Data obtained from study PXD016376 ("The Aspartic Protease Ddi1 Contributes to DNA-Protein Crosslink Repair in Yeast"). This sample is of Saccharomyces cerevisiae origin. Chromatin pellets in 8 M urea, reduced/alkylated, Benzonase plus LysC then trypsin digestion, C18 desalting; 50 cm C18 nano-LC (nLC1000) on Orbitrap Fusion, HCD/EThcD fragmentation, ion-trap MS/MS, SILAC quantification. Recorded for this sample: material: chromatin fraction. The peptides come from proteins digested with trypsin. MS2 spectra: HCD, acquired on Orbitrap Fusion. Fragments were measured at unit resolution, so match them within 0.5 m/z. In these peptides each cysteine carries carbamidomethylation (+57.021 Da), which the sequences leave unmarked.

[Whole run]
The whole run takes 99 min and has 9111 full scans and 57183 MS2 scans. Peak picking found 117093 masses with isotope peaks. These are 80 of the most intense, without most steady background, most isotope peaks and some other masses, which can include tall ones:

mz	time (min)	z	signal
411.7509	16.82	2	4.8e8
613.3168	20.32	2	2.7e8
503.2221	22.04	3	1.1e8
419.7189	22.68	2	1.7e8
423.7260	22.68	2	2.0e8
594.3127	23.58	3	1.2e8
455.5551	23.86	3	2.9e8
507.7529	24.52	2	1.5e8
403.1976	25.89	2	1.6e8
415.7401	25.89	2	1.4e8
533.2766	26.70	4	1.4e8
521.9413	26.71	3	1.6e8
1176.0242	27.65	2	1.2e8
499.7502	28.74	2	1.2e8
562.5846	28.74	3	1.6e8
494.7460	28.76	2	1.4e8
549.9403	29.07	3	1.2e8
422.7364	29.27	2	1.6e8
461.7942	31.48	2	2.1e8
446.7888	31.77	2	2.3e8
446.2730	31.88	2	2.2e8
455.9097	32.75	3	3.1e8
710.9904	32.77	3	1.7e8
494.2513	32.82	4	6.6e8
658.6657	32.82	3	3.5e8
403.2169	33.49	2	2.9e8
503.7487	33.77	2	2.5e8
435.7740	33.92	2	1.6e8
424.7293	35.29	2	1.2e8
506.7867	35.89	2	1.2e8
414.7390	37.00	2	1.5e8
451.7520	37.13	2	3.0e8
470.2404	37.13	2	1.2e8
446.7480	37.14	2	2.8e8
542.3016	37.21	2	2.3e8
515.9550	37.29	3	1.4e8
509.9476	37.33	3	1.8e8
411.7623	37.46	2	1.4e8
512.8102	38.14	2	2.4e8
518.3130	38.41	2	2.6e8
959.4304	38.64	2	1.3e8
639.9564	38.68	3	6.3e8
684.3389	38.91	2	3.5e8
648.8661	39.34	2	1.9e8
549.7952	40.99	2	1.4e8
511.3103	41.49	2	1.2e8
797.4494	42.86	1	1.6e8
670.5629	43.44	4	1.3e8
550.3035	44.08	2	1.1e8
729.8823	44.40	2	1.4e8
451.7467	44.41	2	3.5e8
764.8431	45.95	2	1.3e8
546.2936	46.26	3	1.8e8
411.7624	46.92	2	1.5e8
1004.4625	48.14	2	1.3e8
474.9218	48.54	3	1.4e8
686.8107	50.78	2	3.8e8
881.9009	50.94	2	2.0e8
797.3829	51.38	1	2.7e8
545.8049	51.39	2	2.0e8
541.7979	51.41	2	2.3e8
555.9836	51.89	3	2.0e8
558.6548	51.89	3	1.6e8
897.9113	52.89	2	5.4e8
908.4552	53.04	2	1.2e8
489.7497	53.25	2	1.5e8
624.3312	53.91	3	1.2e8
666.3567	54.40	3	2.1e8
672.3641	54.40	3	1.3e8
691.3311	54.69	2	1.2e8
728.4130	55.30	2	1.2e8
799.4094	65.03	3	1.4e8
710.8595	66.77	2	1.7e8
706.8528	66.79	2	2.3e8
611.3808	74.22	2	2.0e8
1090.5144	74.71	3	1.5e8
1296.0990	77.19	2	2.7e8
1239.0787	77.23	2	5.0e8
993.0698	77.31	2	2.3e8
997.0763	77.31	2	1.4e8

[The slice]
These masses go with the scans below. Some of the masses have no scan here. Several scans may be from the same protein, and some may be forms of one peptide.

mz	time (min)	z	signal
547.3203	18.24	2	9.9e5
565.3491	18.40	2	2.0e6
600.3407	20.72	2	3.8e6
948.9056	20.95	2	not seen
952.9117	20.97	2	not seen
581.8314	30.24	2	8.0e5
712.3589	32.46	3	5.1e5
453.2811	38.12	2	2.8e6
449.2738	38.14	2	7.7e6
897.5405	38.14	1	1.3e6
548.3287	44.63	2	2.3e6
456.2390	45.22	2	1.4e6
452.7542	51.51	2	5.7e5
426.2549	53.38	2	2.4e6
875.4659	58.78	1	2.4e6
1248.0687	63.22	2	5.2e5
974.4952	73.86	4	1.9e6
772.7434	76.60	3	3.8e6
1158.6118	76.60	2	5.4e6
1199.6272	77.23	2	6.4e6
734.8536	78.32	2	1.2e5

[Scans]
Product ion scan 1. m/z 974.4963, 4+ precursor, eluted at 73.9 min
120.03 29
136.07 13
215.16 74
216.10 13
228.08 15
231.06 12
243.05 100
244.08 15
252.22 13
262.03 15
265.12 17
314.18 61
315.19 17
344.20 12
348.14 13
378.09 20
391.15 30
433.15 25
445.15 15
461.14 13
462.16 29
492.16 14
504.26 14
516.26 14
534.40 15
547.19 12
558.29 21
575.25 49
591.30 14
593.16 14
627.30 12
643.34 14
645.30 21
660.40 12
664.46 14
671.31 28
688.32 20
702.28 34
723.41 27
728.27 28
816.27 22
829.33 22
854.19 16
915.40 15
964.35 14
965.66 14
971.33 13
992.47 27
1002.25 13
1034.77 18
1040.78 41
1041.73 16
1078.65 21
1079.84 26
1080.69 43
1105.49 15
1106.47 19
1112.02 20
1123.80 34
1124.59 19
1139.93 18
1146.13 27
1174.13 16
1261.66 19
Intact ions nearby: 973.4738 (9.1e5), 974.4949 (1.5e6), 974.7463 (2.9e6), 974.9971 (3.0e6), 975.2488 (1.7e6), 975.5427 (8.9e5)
Peaks accounted for:
- immonium F, 120.03
- a2, 215.16
- b2, 243.05
- y2, 262.03
- b3, 314.18
- a4, 433.15
- b4, 461.14
- y4, 492.16
- b6-H2O, 645.30
- y6, 702.28
- y7, 816.27
- y8, 915.40
- y18++, 1002.25
- y29+++, 1040.78
- y20++, 1079.84
- y31+++, 1112.02
- y21++, 1123.80
- y22++, 1174.13
ID: IEAFTTLTESLQTLTSGVNHLHGISSELVNPIDDDK
Certainty: very high
Alternatives: none in contention

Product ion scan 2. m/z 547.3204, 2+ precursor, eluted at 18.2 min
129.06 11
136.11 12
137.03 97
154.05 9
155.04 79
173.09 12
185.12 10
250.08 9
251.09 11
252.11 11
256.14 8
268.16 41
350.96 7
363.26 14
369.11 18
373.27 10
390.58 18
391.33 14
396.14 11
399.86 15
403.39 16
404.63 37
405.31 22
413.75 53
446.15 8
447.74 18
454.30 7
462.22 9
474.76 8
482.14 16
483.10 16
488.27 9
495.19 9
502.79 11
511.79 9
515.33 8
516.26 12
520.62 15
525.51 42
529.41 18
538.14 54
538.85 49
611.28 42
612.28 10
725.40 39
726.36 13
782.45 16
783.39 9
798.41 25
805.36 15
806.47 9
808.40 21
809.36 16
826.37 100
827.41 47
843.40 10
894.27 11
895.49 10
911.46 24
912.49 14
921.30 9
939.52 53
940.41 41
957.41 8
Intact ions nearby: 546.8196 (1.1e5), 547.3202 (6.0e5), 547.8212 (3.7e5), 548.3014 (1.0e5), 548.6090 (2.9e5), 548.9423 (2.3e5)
Peaks accounted for:
- y1-H2O, 137.03
- y1, 155.04
- b2-H2O or y2-H2O, 250.08
- b2-NH3 or y2-NH3, 251.09
- y2 or b2, 268.16
- y6++ or b6++, 363.26
- y3 or b3, 369.11
- y7++ or b7++, 413.75
- a4, 454.30
- b4, 482.14
- y4, 483.10
- precursor-H2O++, 538.14
- b5, 611.28
- y6, 725.40
- y6 iso1, 726.36
- b7-H2O or y7-H2O, 808.40
- y7 or b7, 826.37
- b8, 939.52
ID: TR[Label:13C(6)15N(4)]TLENTLK[Label:13C(6)15N(2)]
Certainty: very high
Alternatives: none in contention

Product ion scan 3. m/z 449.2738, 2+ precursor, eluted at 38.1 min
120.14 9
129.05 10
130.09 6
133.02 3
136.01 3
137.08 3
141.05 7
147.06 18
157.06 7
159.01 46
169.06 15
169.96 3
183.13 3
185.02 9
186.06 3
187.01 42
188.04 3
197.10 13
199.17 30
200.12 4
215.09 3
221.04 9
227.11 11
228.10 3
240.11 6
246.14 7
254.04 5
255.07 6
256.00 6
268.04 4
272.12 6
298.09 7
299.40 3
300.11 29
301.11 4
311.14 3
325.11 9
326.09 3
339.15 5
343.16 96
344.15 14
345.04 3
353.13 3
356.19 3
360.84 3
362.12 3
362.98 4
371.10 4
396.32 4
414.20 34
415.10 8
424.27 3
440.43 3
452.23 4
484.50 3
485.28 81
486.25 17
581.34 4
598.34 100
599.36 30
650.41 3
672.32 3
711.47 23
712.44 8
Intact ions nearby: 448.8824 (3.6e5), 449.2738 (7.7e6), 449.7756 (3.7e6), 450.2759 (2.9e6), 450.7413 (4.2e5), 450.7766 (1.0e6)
Peaks accounted for:
- y1-H2O, 129.05
- y1, 147.06
- a2, 159.01
- b2-H2O, 169.06
- b2, 187.01
- y2, 246.14
- a3, 272.12
- b3, 300.11
- y3-H2O, 325.11
- y3, 343.16
- y4, 414.20
- y4 iso1, 415.10
- y5, 485.28
- y5 iso1, 486.25
- y6-NH3, 581.34
- y6, 598.34
- y6 iso1, 599.36
- y7, 711.47
- y7 iso1, 712.44
ID: DAIIAAPVK
Certainty: very high
Alternatives: none in contention

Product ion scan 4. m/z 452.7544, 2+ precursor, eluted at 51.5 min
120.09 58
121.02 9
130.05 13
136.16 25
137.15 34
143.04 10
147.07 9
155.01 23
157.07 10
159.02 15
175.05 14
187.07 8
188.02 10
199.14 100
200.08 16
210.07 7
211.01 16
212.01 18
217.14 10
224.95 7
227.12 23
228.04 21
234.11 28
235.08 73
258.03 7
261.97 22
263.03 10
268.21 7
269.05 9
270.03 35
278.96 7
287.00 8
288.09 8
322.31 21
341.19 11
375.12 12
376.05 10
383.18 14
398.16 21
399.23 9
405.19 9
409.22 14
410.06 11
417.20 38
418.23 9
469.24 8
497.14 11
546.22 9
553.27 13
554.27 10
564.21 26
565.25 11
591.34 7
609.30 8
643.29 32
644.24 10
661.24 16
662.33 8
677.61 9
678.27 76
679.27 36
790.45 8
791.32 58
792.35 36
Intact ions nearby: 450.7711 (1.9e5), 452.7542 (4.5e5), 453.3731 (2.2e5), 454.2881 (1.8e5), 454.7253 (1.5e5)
Peaks accounted for:
- immonium F, 120.09
- y1, 155.01
- a2, 199.14
- b2-NH3, 210.07
- b2, 227.12
- y2, 270.03
- b3, 341.19
- y3, 417.20
- y3 iso1, 418.23
- y4-H2O, 546.22
- y4, 564.21
- y4 iso1, 565.25
- y5-NH3, 661.24
- y5-NH3 iso1, 662.33
- y5, 678.27
- y5 iso1, 679.27
- y6, 791.32
- y6 iso1, 792.35
ID: ILNFFDK[Label:13C(6)15N(2)]
Certainty: very high
Alternatives: none in contention

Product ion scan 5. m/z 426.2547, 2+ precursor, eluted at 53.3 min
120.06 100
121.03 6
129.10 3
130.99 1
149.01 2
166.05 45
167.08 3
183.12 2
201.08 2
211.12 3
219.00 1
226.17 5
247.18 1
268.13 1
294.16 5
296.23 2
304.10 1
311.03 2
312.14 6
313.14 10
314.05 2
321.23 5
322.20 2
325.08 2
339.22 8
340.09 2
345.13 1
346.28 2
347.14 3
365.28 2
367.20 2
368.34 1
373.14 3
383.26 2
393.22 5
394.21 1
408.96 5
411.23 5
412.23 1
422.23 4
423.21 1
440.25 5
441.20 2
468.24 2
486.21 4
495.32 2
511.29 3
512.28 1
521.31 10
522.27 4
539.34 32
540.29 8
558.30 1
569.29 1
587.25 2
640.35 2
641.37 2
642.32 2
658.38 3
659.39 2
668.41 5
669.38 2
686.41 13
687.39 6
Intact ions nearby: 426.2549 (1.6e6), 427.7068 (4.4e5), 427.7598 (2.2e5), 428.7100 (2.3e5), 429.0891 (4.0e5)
Peaks accounted for:
- immonium F, 120.06
- y1, 166.05
- b2, 226.17
- y2, 313.14
- b3-H2O, 321.23
- b3, 339.22
- b4-H2O, 422.23
- b4, 440.25
- y4-H2O, 495.32
- b5-H2O, 521.31
- b5, 539.34
- b5 iso1, 540.29
- a6, 658.38
- b6-H2O, 668.41
- b6, 686.41
- b6 iso1, 687.39
ID: KPLTVFF
Certainty: very high
Alternatives: none in contention

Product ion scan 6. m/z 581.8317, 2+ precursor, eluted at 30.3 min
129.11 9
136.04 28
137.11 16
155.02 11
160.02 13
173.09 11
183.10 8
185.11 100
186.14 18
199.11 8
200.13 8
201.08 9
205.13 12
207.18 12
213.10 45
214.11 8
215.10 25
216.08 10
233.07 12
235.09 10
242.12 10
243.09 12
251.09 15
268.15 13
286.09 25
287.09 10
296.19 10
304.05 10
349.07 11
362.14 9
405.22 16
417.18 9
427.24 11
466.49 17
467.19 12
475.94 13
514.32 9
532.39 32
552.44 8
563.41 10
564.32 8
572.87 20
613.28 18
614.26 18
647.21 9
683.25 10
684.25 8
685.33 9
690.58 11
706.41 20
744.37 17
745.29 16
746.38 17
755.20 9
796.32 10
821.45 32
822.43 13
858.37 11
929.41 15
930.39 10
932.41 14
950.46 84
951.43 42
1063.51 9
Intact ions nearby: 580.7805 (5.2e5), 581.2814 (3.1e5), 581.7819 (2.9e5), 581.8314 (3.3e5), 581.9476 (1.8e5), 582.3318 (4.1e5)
Peaks accounted for:
- y1, 155.02
- a2, 185.11
- b2, 213.10
- y2-NH3, 251.09
- y2, 268.15
- y3, 405.22
- y8++, 475.94
- y9++, 532.39
- precursor-H2O++, 572.87
- y6, 706.41
- y7, 821.45
- y7 iso1, 822.43
- y8-H2O, 932.41
- y8, 950.46
- y8 iso1, 951.43
- y9, 1063.51
ID: VLEDSTIHIK[Label:13C(6)15N(2)]
Certainty: very high
Alternatives: none in contention

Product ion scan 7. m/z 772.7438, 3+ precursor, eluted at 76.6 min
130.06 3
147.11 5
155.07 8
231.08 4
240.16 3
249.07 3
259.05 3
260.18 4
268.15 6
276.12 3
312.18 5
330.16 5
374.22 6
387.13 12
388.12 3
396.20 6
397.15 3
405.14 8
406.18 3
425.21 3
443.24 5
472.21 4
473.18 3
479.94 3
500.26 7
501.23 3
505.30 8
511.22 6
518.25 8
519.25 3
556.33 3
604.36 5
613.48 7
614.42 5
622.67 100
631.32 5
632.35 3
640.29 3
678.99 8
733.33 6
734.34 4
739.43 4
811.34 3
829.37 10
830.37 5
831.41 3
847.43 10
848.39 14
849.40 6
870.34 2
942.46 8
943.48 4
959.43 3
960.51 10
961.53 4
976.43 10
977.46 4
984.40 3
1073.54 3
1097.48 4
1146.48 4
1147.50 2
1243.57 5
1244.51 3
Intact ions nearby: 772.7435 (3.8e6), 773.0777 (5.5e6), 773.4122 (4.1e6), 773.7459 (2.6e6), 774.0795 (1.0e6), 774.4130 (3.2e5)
Peaks accounted for:
- y1, 147.11
- a2, 249.07
- b2-H2O, 259.05
- y2, 260.18
- y3, 374.22
- b3-H2O, 387.13
- b3, 405.14
- b3 iso1, 406.18
- b4-H2O, 500.26
- y4, 505.30
- b4, 518.25
- b4 iso1, 519.25
- y5, 604.36
- y11++, 622.67
- b5, 631.32
- b5 iso1, 632.35
- y12++, 678.99
- y6, 733.33
- b7-H2O, 829.37
- b7, 847.43
- y7, 848.39
- y7 iso1, 849.40
- b8-H2O, 942.46
- y8-NH3, 959.43
- b8, 960.51
- b8 iso1, 961.53
- y8, 976.43
- y8 iso1, 977.46
- b9, 1073.54
- y10, 1146.48
- y10 iso1, 1147.50
- y11, 1243.57
- y11 iso1, 1244.51
ID: EFQIIDTLLPGLQDEVMNIK
Certainty: very high
Alternatives: none in contention

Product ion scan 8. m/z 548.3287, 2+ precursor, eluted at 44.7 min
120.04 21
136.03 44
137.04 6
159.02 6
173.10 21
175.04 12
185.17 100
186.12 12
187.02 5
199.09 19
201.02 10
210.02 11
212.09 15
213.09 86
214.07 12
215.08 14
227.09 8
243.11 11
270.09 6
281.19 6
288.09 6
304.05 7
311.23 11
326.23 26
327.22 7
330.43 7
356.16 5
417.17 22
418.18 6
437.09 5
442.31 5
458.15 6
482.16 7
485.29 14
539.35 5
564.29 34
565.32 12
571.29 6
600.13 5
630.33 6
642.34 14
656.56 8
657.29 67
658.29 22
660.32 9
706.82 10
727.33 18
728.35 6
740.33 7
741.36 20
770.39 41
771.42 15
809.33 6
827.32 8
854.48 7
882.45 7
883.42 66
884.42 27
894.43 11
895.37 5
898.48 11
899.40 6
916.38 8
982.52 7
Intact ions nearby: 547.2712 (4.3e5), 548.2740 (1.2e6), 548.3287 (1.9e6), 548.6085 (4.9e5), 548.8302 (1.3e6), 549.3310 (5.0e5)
Peaks accounted for:
- a2, 185.17
- y2, 212.09
- b2, 213.09
- y5++, 243.11
- y3, 311.23
- b3, 326.23
- y9++, 442.31
- y5, 485.29
- precursor-H2O++, 539.35
- y7, 657.29
- y7 iso1, 658.29
- y8, 770.39
- y8 iso1, 771.42
- y9, 883.42
- y10, 982.52
ID: LVLLGDSSVGK[Label:13C(6)15N(2)]
Certainty: very high
Alternatives: none in contention

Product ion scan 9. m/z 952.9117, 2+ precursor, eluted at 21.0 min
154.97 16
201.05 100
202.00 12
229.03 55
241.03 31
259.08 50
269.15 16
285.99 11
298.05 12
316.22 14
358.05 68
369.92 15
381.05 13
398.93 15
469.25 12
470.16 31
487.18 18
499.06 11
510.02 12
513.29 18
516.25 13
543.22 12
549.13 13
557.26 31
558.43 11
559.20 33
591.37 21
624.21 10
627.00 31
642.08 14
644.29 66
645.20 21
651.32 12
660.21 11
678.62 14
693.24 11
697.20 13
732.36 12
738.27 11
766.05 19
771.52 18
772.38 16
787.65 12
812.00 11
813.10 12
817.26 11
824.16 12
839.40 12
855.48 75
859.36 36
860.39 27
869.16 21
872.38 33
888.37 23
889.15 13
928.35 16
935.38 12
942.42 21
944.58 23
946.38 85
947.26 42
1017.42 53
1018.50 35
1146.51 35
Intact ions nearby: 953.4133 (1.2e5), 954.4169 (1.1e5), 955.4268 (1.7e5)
Peaks accounted for:
- y1, 154.97
- a2, 201.05
- b2, 229.03
- y2, 269.15
- b3, 358.05
- y4, 470.16
- b4, 487.18
- a5, 516.25
- y5, 557.26
- y5 iso1, 558.43
- y6, 644.29
- b6, 645.20
- y8, 859.36
- b8, 888.37
- y9-H2O, 928.35
- b9-NH3, 942.42
- y9, 946.38
- y9 iso1, 947.26
- y10, 1017.42
- y10 iso1, 1018.50
- y11, 1146.51
ID: DIEEGTNEASSQSSSNNK[Label:13C(6)15N(2)]
Certainty: very high
Alternatives: none in contention

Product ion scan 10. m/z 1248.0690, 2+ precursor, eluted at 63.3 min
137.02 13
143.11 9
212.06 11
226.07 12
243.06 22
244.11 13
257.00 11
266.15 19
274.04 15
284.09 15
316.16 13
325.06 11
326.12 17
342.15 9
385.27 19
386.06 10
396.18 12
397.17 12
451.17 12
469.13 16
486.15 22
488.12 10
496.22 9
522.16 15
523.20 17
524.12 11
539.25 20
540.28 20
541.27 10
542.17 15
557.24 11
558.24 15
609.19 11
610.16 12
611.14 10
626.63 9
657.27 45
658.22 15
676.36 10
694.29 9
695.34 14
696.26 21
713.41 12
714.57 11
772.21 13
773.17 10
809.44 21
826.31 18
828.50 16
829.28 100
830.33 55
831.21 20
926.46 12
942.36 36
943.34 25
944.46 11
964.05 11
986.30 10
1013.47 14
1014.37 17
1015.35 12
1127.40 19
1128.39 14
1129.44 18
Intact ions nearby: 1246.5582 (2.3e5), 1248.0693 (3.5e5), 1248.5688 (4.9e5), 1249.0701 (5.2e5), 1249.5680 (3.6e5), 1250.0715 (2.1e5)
Peaks accounted for:
- y1-H2O, 137.02
- b2, 143.11
- b3, 257.00
- y2, 284.09
- b5-NH3, 469.13
- b5, 486.15
- b6-H2O, 539.25
- y4, 542.17
- b6, 557.24
- y5, 657.27
- y5 iso1, 658.22
- y6, 772.21
- b9-H2O or y14++, 826.31
- y7, 829.28
- y7 iso1, 830.33
- b10-NH3 or y16++, 926.46
- y8, 942.36
- y9, 1013.47
- y10, 1127.40
- y10 iso1, 1128.39
ID: AANQTASSIVDFYNAIGDDEEEK[Label:13C(6)15N(2)]
Certainty: very high
Alternatives: none in contention

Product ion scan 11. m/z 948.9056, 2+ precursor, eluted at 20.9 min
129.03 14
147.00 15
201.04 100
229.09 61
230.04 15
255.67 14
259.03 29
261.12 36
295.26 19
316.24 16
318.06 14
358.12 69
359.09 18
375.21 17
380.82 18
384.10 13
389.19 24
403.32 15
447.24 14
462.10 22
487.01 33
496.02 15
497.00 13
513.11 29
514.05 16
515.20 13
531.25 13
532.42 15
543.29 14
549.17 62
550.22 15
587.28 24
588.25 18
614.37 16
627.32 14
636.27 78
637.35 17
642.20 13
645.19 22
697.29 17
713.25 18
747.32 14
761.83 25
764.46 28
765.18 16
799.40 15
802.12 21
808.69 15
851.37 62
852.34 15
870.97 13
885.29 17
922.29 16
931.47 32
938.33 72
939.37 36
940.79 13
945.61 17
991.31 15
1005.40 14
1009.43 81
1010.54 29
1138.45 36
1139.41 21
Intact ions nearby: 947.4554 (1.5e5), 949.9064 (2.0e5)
Against scan 9, this peptide measures about 8.01 Da lighter. Recurring here: scan 9's b2, b3, b4 and b6. Moved by the same mass: that scan's y1 to 147.00, y2 to 261.12, y4 to 462.10, y5 to 549.17, y6 to 636.27.
Peaks accounted for:
- y1-H2O, 129.03
- y1, 147.00
- a2, 201.04
- b2, 229.09
- y2, 261.12
- b3, 358.12
- b3 iso1, 359.09
- y3, 375.21
- y4, 462.10
- b4, 487.01
- y5-H2O, 531.25
- y5, 549.17
- y5 iso1, 550.22
- y6, 636.27
- y6 iso1, 637.35
- b6, 645.19
- y7-NH3, 747.32
- y7, 764.46
- y8, 851.37
- y8 iso1, 852.34
- y9, 938.33
- y9 iso1, 939.37
- y10, 1009.43
- y10 iso1, 1010.54
- y11, 1138.45
- y11 iso1, 1139.41
ID: DIEEGTNEASSQSSSNNK
Certainty: very high
Alternatives: none in contention

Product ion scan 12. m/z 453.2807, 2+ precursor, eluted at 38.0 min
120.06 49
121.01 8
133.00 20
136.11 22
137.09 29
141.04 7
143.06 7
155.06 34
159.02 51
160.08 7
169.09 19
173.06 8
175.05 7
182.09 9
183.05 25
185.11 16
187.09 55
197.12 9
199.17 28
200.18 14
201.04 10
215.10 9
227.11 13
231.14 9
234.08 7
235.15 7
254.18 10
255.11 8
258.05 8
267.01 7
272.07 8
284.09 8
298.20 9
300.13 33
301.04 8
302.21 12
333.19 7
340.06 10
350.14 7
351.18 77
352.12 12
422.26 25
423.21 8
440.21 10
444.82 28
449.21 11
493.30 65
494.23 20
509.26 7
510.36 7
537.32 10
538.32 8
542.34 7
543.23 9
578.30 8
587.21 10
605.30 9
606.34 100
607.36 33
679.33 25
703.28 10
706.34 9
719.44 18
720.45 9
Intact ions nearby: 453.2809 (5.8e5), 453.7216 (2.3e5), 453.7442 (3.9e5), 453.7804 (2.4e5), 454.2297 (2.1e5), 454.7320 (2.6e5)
Compared with scan 3, this peptide measures about 8.01 Da heavier. The peaks in common include scan 3's b2 and b3. Shifted by that mass: scan 3's y1 to 155.06, y2 to 254.18, y3 to 351.18, y4 to 422.26, y5 to 493.30.
Peaks accounted for:
- y1-H2O, 137.09
- y1, 155.06
- a2, 159.02
- b2-H2O, 169.09
- b2, 187.09
- y2, 254.18
- a3, 272.07
- b3, 300.13
- y3-H2O, 333.19
- y3, 351.18
- y3 iso1, 352.12
- y4, 422.26
- y4 iso1, 423.21
- y5, 493.30
- y5 iso1, 494.23
- b6-H2O, 537.32
- y6, 606.34
- y6 iso1, 607.36
- y7, 719.44
- y7 iso1, 720.45
ID: DAIIAAPVK[Label:13C(6)15N(2)]
Certainty: very high
Alternatives: none in contention

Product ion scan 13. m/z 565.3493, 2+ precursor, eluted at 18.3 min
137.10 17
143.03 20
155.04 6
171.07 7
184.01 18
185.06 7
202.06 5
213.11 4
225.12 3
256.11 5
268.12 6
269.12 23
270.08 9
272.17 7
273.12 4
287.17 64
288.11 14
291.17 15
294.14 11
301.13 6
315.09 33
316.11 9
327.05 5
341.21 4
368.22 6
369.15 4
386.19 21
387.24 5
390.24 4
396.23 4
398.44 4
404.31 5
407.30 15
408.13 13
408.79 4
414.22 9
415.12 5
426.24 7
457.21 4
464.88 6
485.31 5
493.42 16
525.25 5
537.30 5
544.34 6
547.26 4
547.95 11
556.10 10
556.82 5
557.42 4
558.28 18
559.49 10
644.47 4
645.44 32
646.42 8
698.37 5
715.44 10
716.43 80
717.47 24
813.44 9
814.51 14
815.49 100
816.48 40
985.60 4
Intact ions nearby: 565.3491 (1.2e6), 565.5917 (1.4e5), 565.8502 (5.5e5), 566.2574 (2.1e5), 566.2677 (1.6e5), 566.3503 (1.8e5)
Peaks accounted for:
- y1-H2O, 137.10
- y1, 155.04
- b3-H2O, 184.01
- b3, 202.06
- a4, 287.17
- y2, 291.17
- b4, 315.09
- a5, 386.19
- y3, 390.24
- b5-H2O, 396.23
- b5, 414.22
- a6, 457.21
- y9++, 464.88
- b6, 485.31
- y10++, 493.42
- precursor-H2O++, 556.10
- y5, 558.28
- y6, 645.44
- y6 iso1, 646.42
- y7-H2O, 698.37
- y7, 716.43
- y7 iso1, 717.47
- y8, 815.49
- y8 iso1, 816.48
- y10, 985.60
ID: GSGIVASPAVK[Label:13C(6)15N(2)]K[Label:13C(6)15N(2)]
Certainty: very high
Alternatives: none in contention

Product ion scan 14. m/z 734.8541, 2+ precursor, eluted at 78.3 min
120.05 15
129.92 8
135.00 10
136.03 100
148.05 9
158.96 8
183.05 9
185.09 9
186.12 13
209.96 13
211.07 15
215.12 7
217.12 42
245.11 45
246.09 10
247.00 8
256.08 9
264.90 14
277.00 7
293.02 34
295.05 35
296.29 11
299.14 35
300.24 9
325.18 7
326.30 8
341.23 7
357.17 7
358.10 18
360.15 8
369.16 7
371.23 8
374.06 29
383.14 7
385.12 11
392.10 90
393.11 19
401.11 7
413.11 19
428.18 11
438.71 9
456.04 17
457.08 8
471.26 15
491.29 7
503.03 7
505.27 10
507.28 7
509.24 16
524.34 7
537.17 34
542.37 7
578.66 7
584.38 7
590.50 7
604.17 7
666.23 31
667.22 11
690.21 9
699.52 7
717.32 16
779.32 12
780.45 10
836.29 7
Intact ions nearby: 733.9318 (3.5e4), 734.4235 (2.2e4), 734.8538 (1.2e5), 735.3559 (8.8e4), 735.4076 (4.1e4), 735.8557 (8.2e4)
Peaks accounted for:
- immonium F, 120.05
- y1-H2O, 129.92
- immonium Y, 136.03
- y1, 148.05
- a2, 183.05
- b2, 211.07
- y2-H2O, 277.00
- y2, 295.05
- b3-NH3, 357.17
- b3, 374.06
- y3, 392.10
- y3 iso1, 393.11
- y4, 505.27
- a4, 509.24
- b4, 537.17
- b5, 666.23
- b5 iso1, 667.22
- y6, 690.21
- b6, 779.32
- b7, 836.29
ID: [Gln->pyro-Glu]-QVYYELGQIPFE
Certainty: very high
Alternatives: none in contention

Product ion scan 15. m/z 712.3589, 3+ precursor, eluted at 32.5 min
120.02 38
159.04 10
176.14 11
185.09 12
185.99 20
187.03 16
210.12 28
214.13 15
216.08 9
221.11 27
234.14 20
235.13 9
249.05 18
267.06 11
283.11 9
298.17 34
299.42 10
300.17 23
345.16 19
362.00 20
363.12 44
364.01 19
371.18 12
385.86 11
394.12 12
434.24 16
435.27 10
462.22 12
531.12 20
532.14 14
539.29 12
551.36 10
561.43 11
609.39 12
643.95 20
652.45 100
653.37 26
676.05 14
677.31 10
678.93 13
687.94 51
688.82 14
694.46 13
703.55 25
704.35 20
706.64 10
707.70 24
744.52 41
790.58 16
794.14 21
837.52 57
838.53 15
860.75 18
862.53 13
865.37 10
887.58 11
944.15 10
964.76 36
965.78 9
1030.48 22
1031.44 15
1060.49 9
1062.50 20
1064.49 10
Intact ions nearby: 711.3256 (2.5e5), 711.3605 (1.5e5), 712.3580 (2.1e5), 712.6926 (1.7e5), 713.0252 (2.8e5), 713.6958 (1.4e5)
Peaks accounted for:
- immonium F, 120.02
- a2, 221.11
- b2, 249.05
- y2, 283.11
- b3-H2O, 345.16
- b3, 363.12
- b4, 462.22
- y9++, 539.29
- y11++, 652.45
- y5, 677.31
- y12++, 687.94
- precursor-H2O+++, 706.64
- y13++, 744.52
- y14++, 794.14
- y15++, 837.52
- y7, 862.53
- y17++, 944.15
ID: FTNVSVIAPESQGQHEQQK[Label:13C(6)15N(2)]
Certainty: very high
Alternatives: none in contention

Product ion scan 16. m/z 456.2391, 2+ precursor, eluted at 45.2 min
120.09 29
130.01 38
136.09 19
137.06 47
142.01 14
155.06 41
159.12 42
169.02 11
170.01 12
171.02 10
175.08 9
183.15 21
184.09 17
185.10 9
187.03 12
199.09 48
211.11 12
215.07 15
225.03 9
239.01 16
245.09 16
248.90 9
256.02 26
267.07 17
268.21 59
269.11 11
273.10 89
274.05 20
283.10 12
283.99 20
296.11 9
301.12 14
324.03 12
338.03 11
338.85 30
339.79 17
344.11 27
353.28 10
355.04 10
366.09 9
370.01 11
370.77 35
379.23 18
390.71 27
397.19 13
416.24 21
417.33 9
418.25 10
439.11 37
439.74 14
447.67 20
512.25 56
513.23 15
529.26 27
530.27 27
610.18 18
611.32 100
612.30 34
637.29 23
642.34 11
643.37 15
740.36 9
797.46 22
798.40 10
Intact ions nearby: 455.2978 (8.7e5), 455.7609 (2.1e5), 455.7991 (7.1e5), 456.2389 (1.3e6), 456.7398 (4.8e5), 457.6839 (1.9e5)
Peaks accounted for:
- y1-H2O, 137.06
- y1, 155.06
- immonium W, 159.12
- y2, 268.21
- a2, 273.10
- b2-H2O, 283.10
- b2-NH3, 283.99
- b2, 301.12
- y3-H2O, 379.23
- y3, 397.19
- y4, 512.25
- y4 iso1, 513.23
- y5, 611.32
- y5 iso1, 612.30
- y6, 797.46
- y6 iso1, 798.40
ID: NWVDELK[Label:13C(6)15N(2)]
Certainty: very high
Alternatives: none in contention

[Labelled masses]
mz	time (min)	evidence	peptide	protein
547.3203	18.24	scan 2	TR[Label:13C(6)15N(4)]TLENTLK[Label:13C(6)15N(2)]	RPS2
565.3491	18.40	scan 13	GSGIVASPAVK[Label:13C(6)15N(2)]K[Label:13C(6)15N(2)]	RPS2
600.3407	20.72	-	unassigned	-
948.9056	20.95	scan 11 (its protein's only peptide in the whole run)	DIEEGTNEASSQSSSNNK	MRPL13 (rests on one peptide)
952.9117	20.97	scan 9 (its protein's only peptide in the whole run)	DIEEGTNEASSQSSSNNK[Label:13C(6)15N(2)]	MRPL13 (rests on one peptide)
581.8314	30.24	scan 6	VLEDSTIHIK[Label:13C(6)15N(2)]	ERG1
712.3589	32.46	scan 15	FTNVSVIAPESQGQHEQQK[Label:13C(6)15N(2)]	NUP53
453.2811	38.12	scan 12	DAIIAAPVK[Label:13C(6)15N(2)]	HMO1
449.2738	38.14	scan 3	DAIIAAPVK	HMO1
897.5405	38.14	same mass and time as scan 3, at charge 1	DAIIAAPVK	HMO1
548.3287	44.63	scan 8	LVLLGDSSVGK[Label:13C(6)15N(2)]	YPT52
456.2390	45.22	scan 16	NWVDELK[Label:13C(6)15N(2)]	YPT52
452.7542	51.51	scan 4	ILNFFDK[Label:13C(6)15N(2)]	NUP53
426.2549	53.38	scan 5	KPLTVFF	HMO1
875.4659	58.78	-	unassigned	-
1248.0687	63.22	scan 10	AANQTASSIVDFYNAIGDDEEEK[Label:13C(6)15N(2)]	HMO1
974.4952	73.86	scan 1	IEAFTTLTESLQTLTSGVNHLHGISSELVNPIDDDK	HMO1
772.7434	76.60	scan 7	EFQIIDTLLPGLQDEVMNIK	RPS2
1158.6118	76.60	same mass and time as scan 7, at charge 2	EFQIIDTLLPGLQDEVMNIK	RPS2
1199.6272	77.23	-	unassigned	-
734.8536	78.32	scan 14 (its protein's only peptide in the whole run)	[Gln->pyro-Glu]-QVYYELGQIPFE	MET18 (rests on one peptide)

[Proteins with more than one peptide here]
- Scans 1, 3, 5, 10 and 12: 4 peptides of High mobility group protein 1 (HMO1, Q03973). These scans cover residues 26-93 and 108-114 of its 246 residues.
- Scans 2, 7 and 13: 3 peptides of Small ribosomal subunit protein uS5 (RPS2, P25443). These scans cover residues 65-84, 175-186 and 204-212 of its 254 residues.
- Scans 4 and 15: 2 peptides of Nucleoporin NUP53 (NUP53, Q03790). These scans cover residues 13-31 and 217-223 of its 475 residues.
- Scans 8 and 16: 2 peptides of GTP-binding protein YPT52 (YPT52, P36018). These scans cover residues 6-16 and 104-110 of its 234 residues.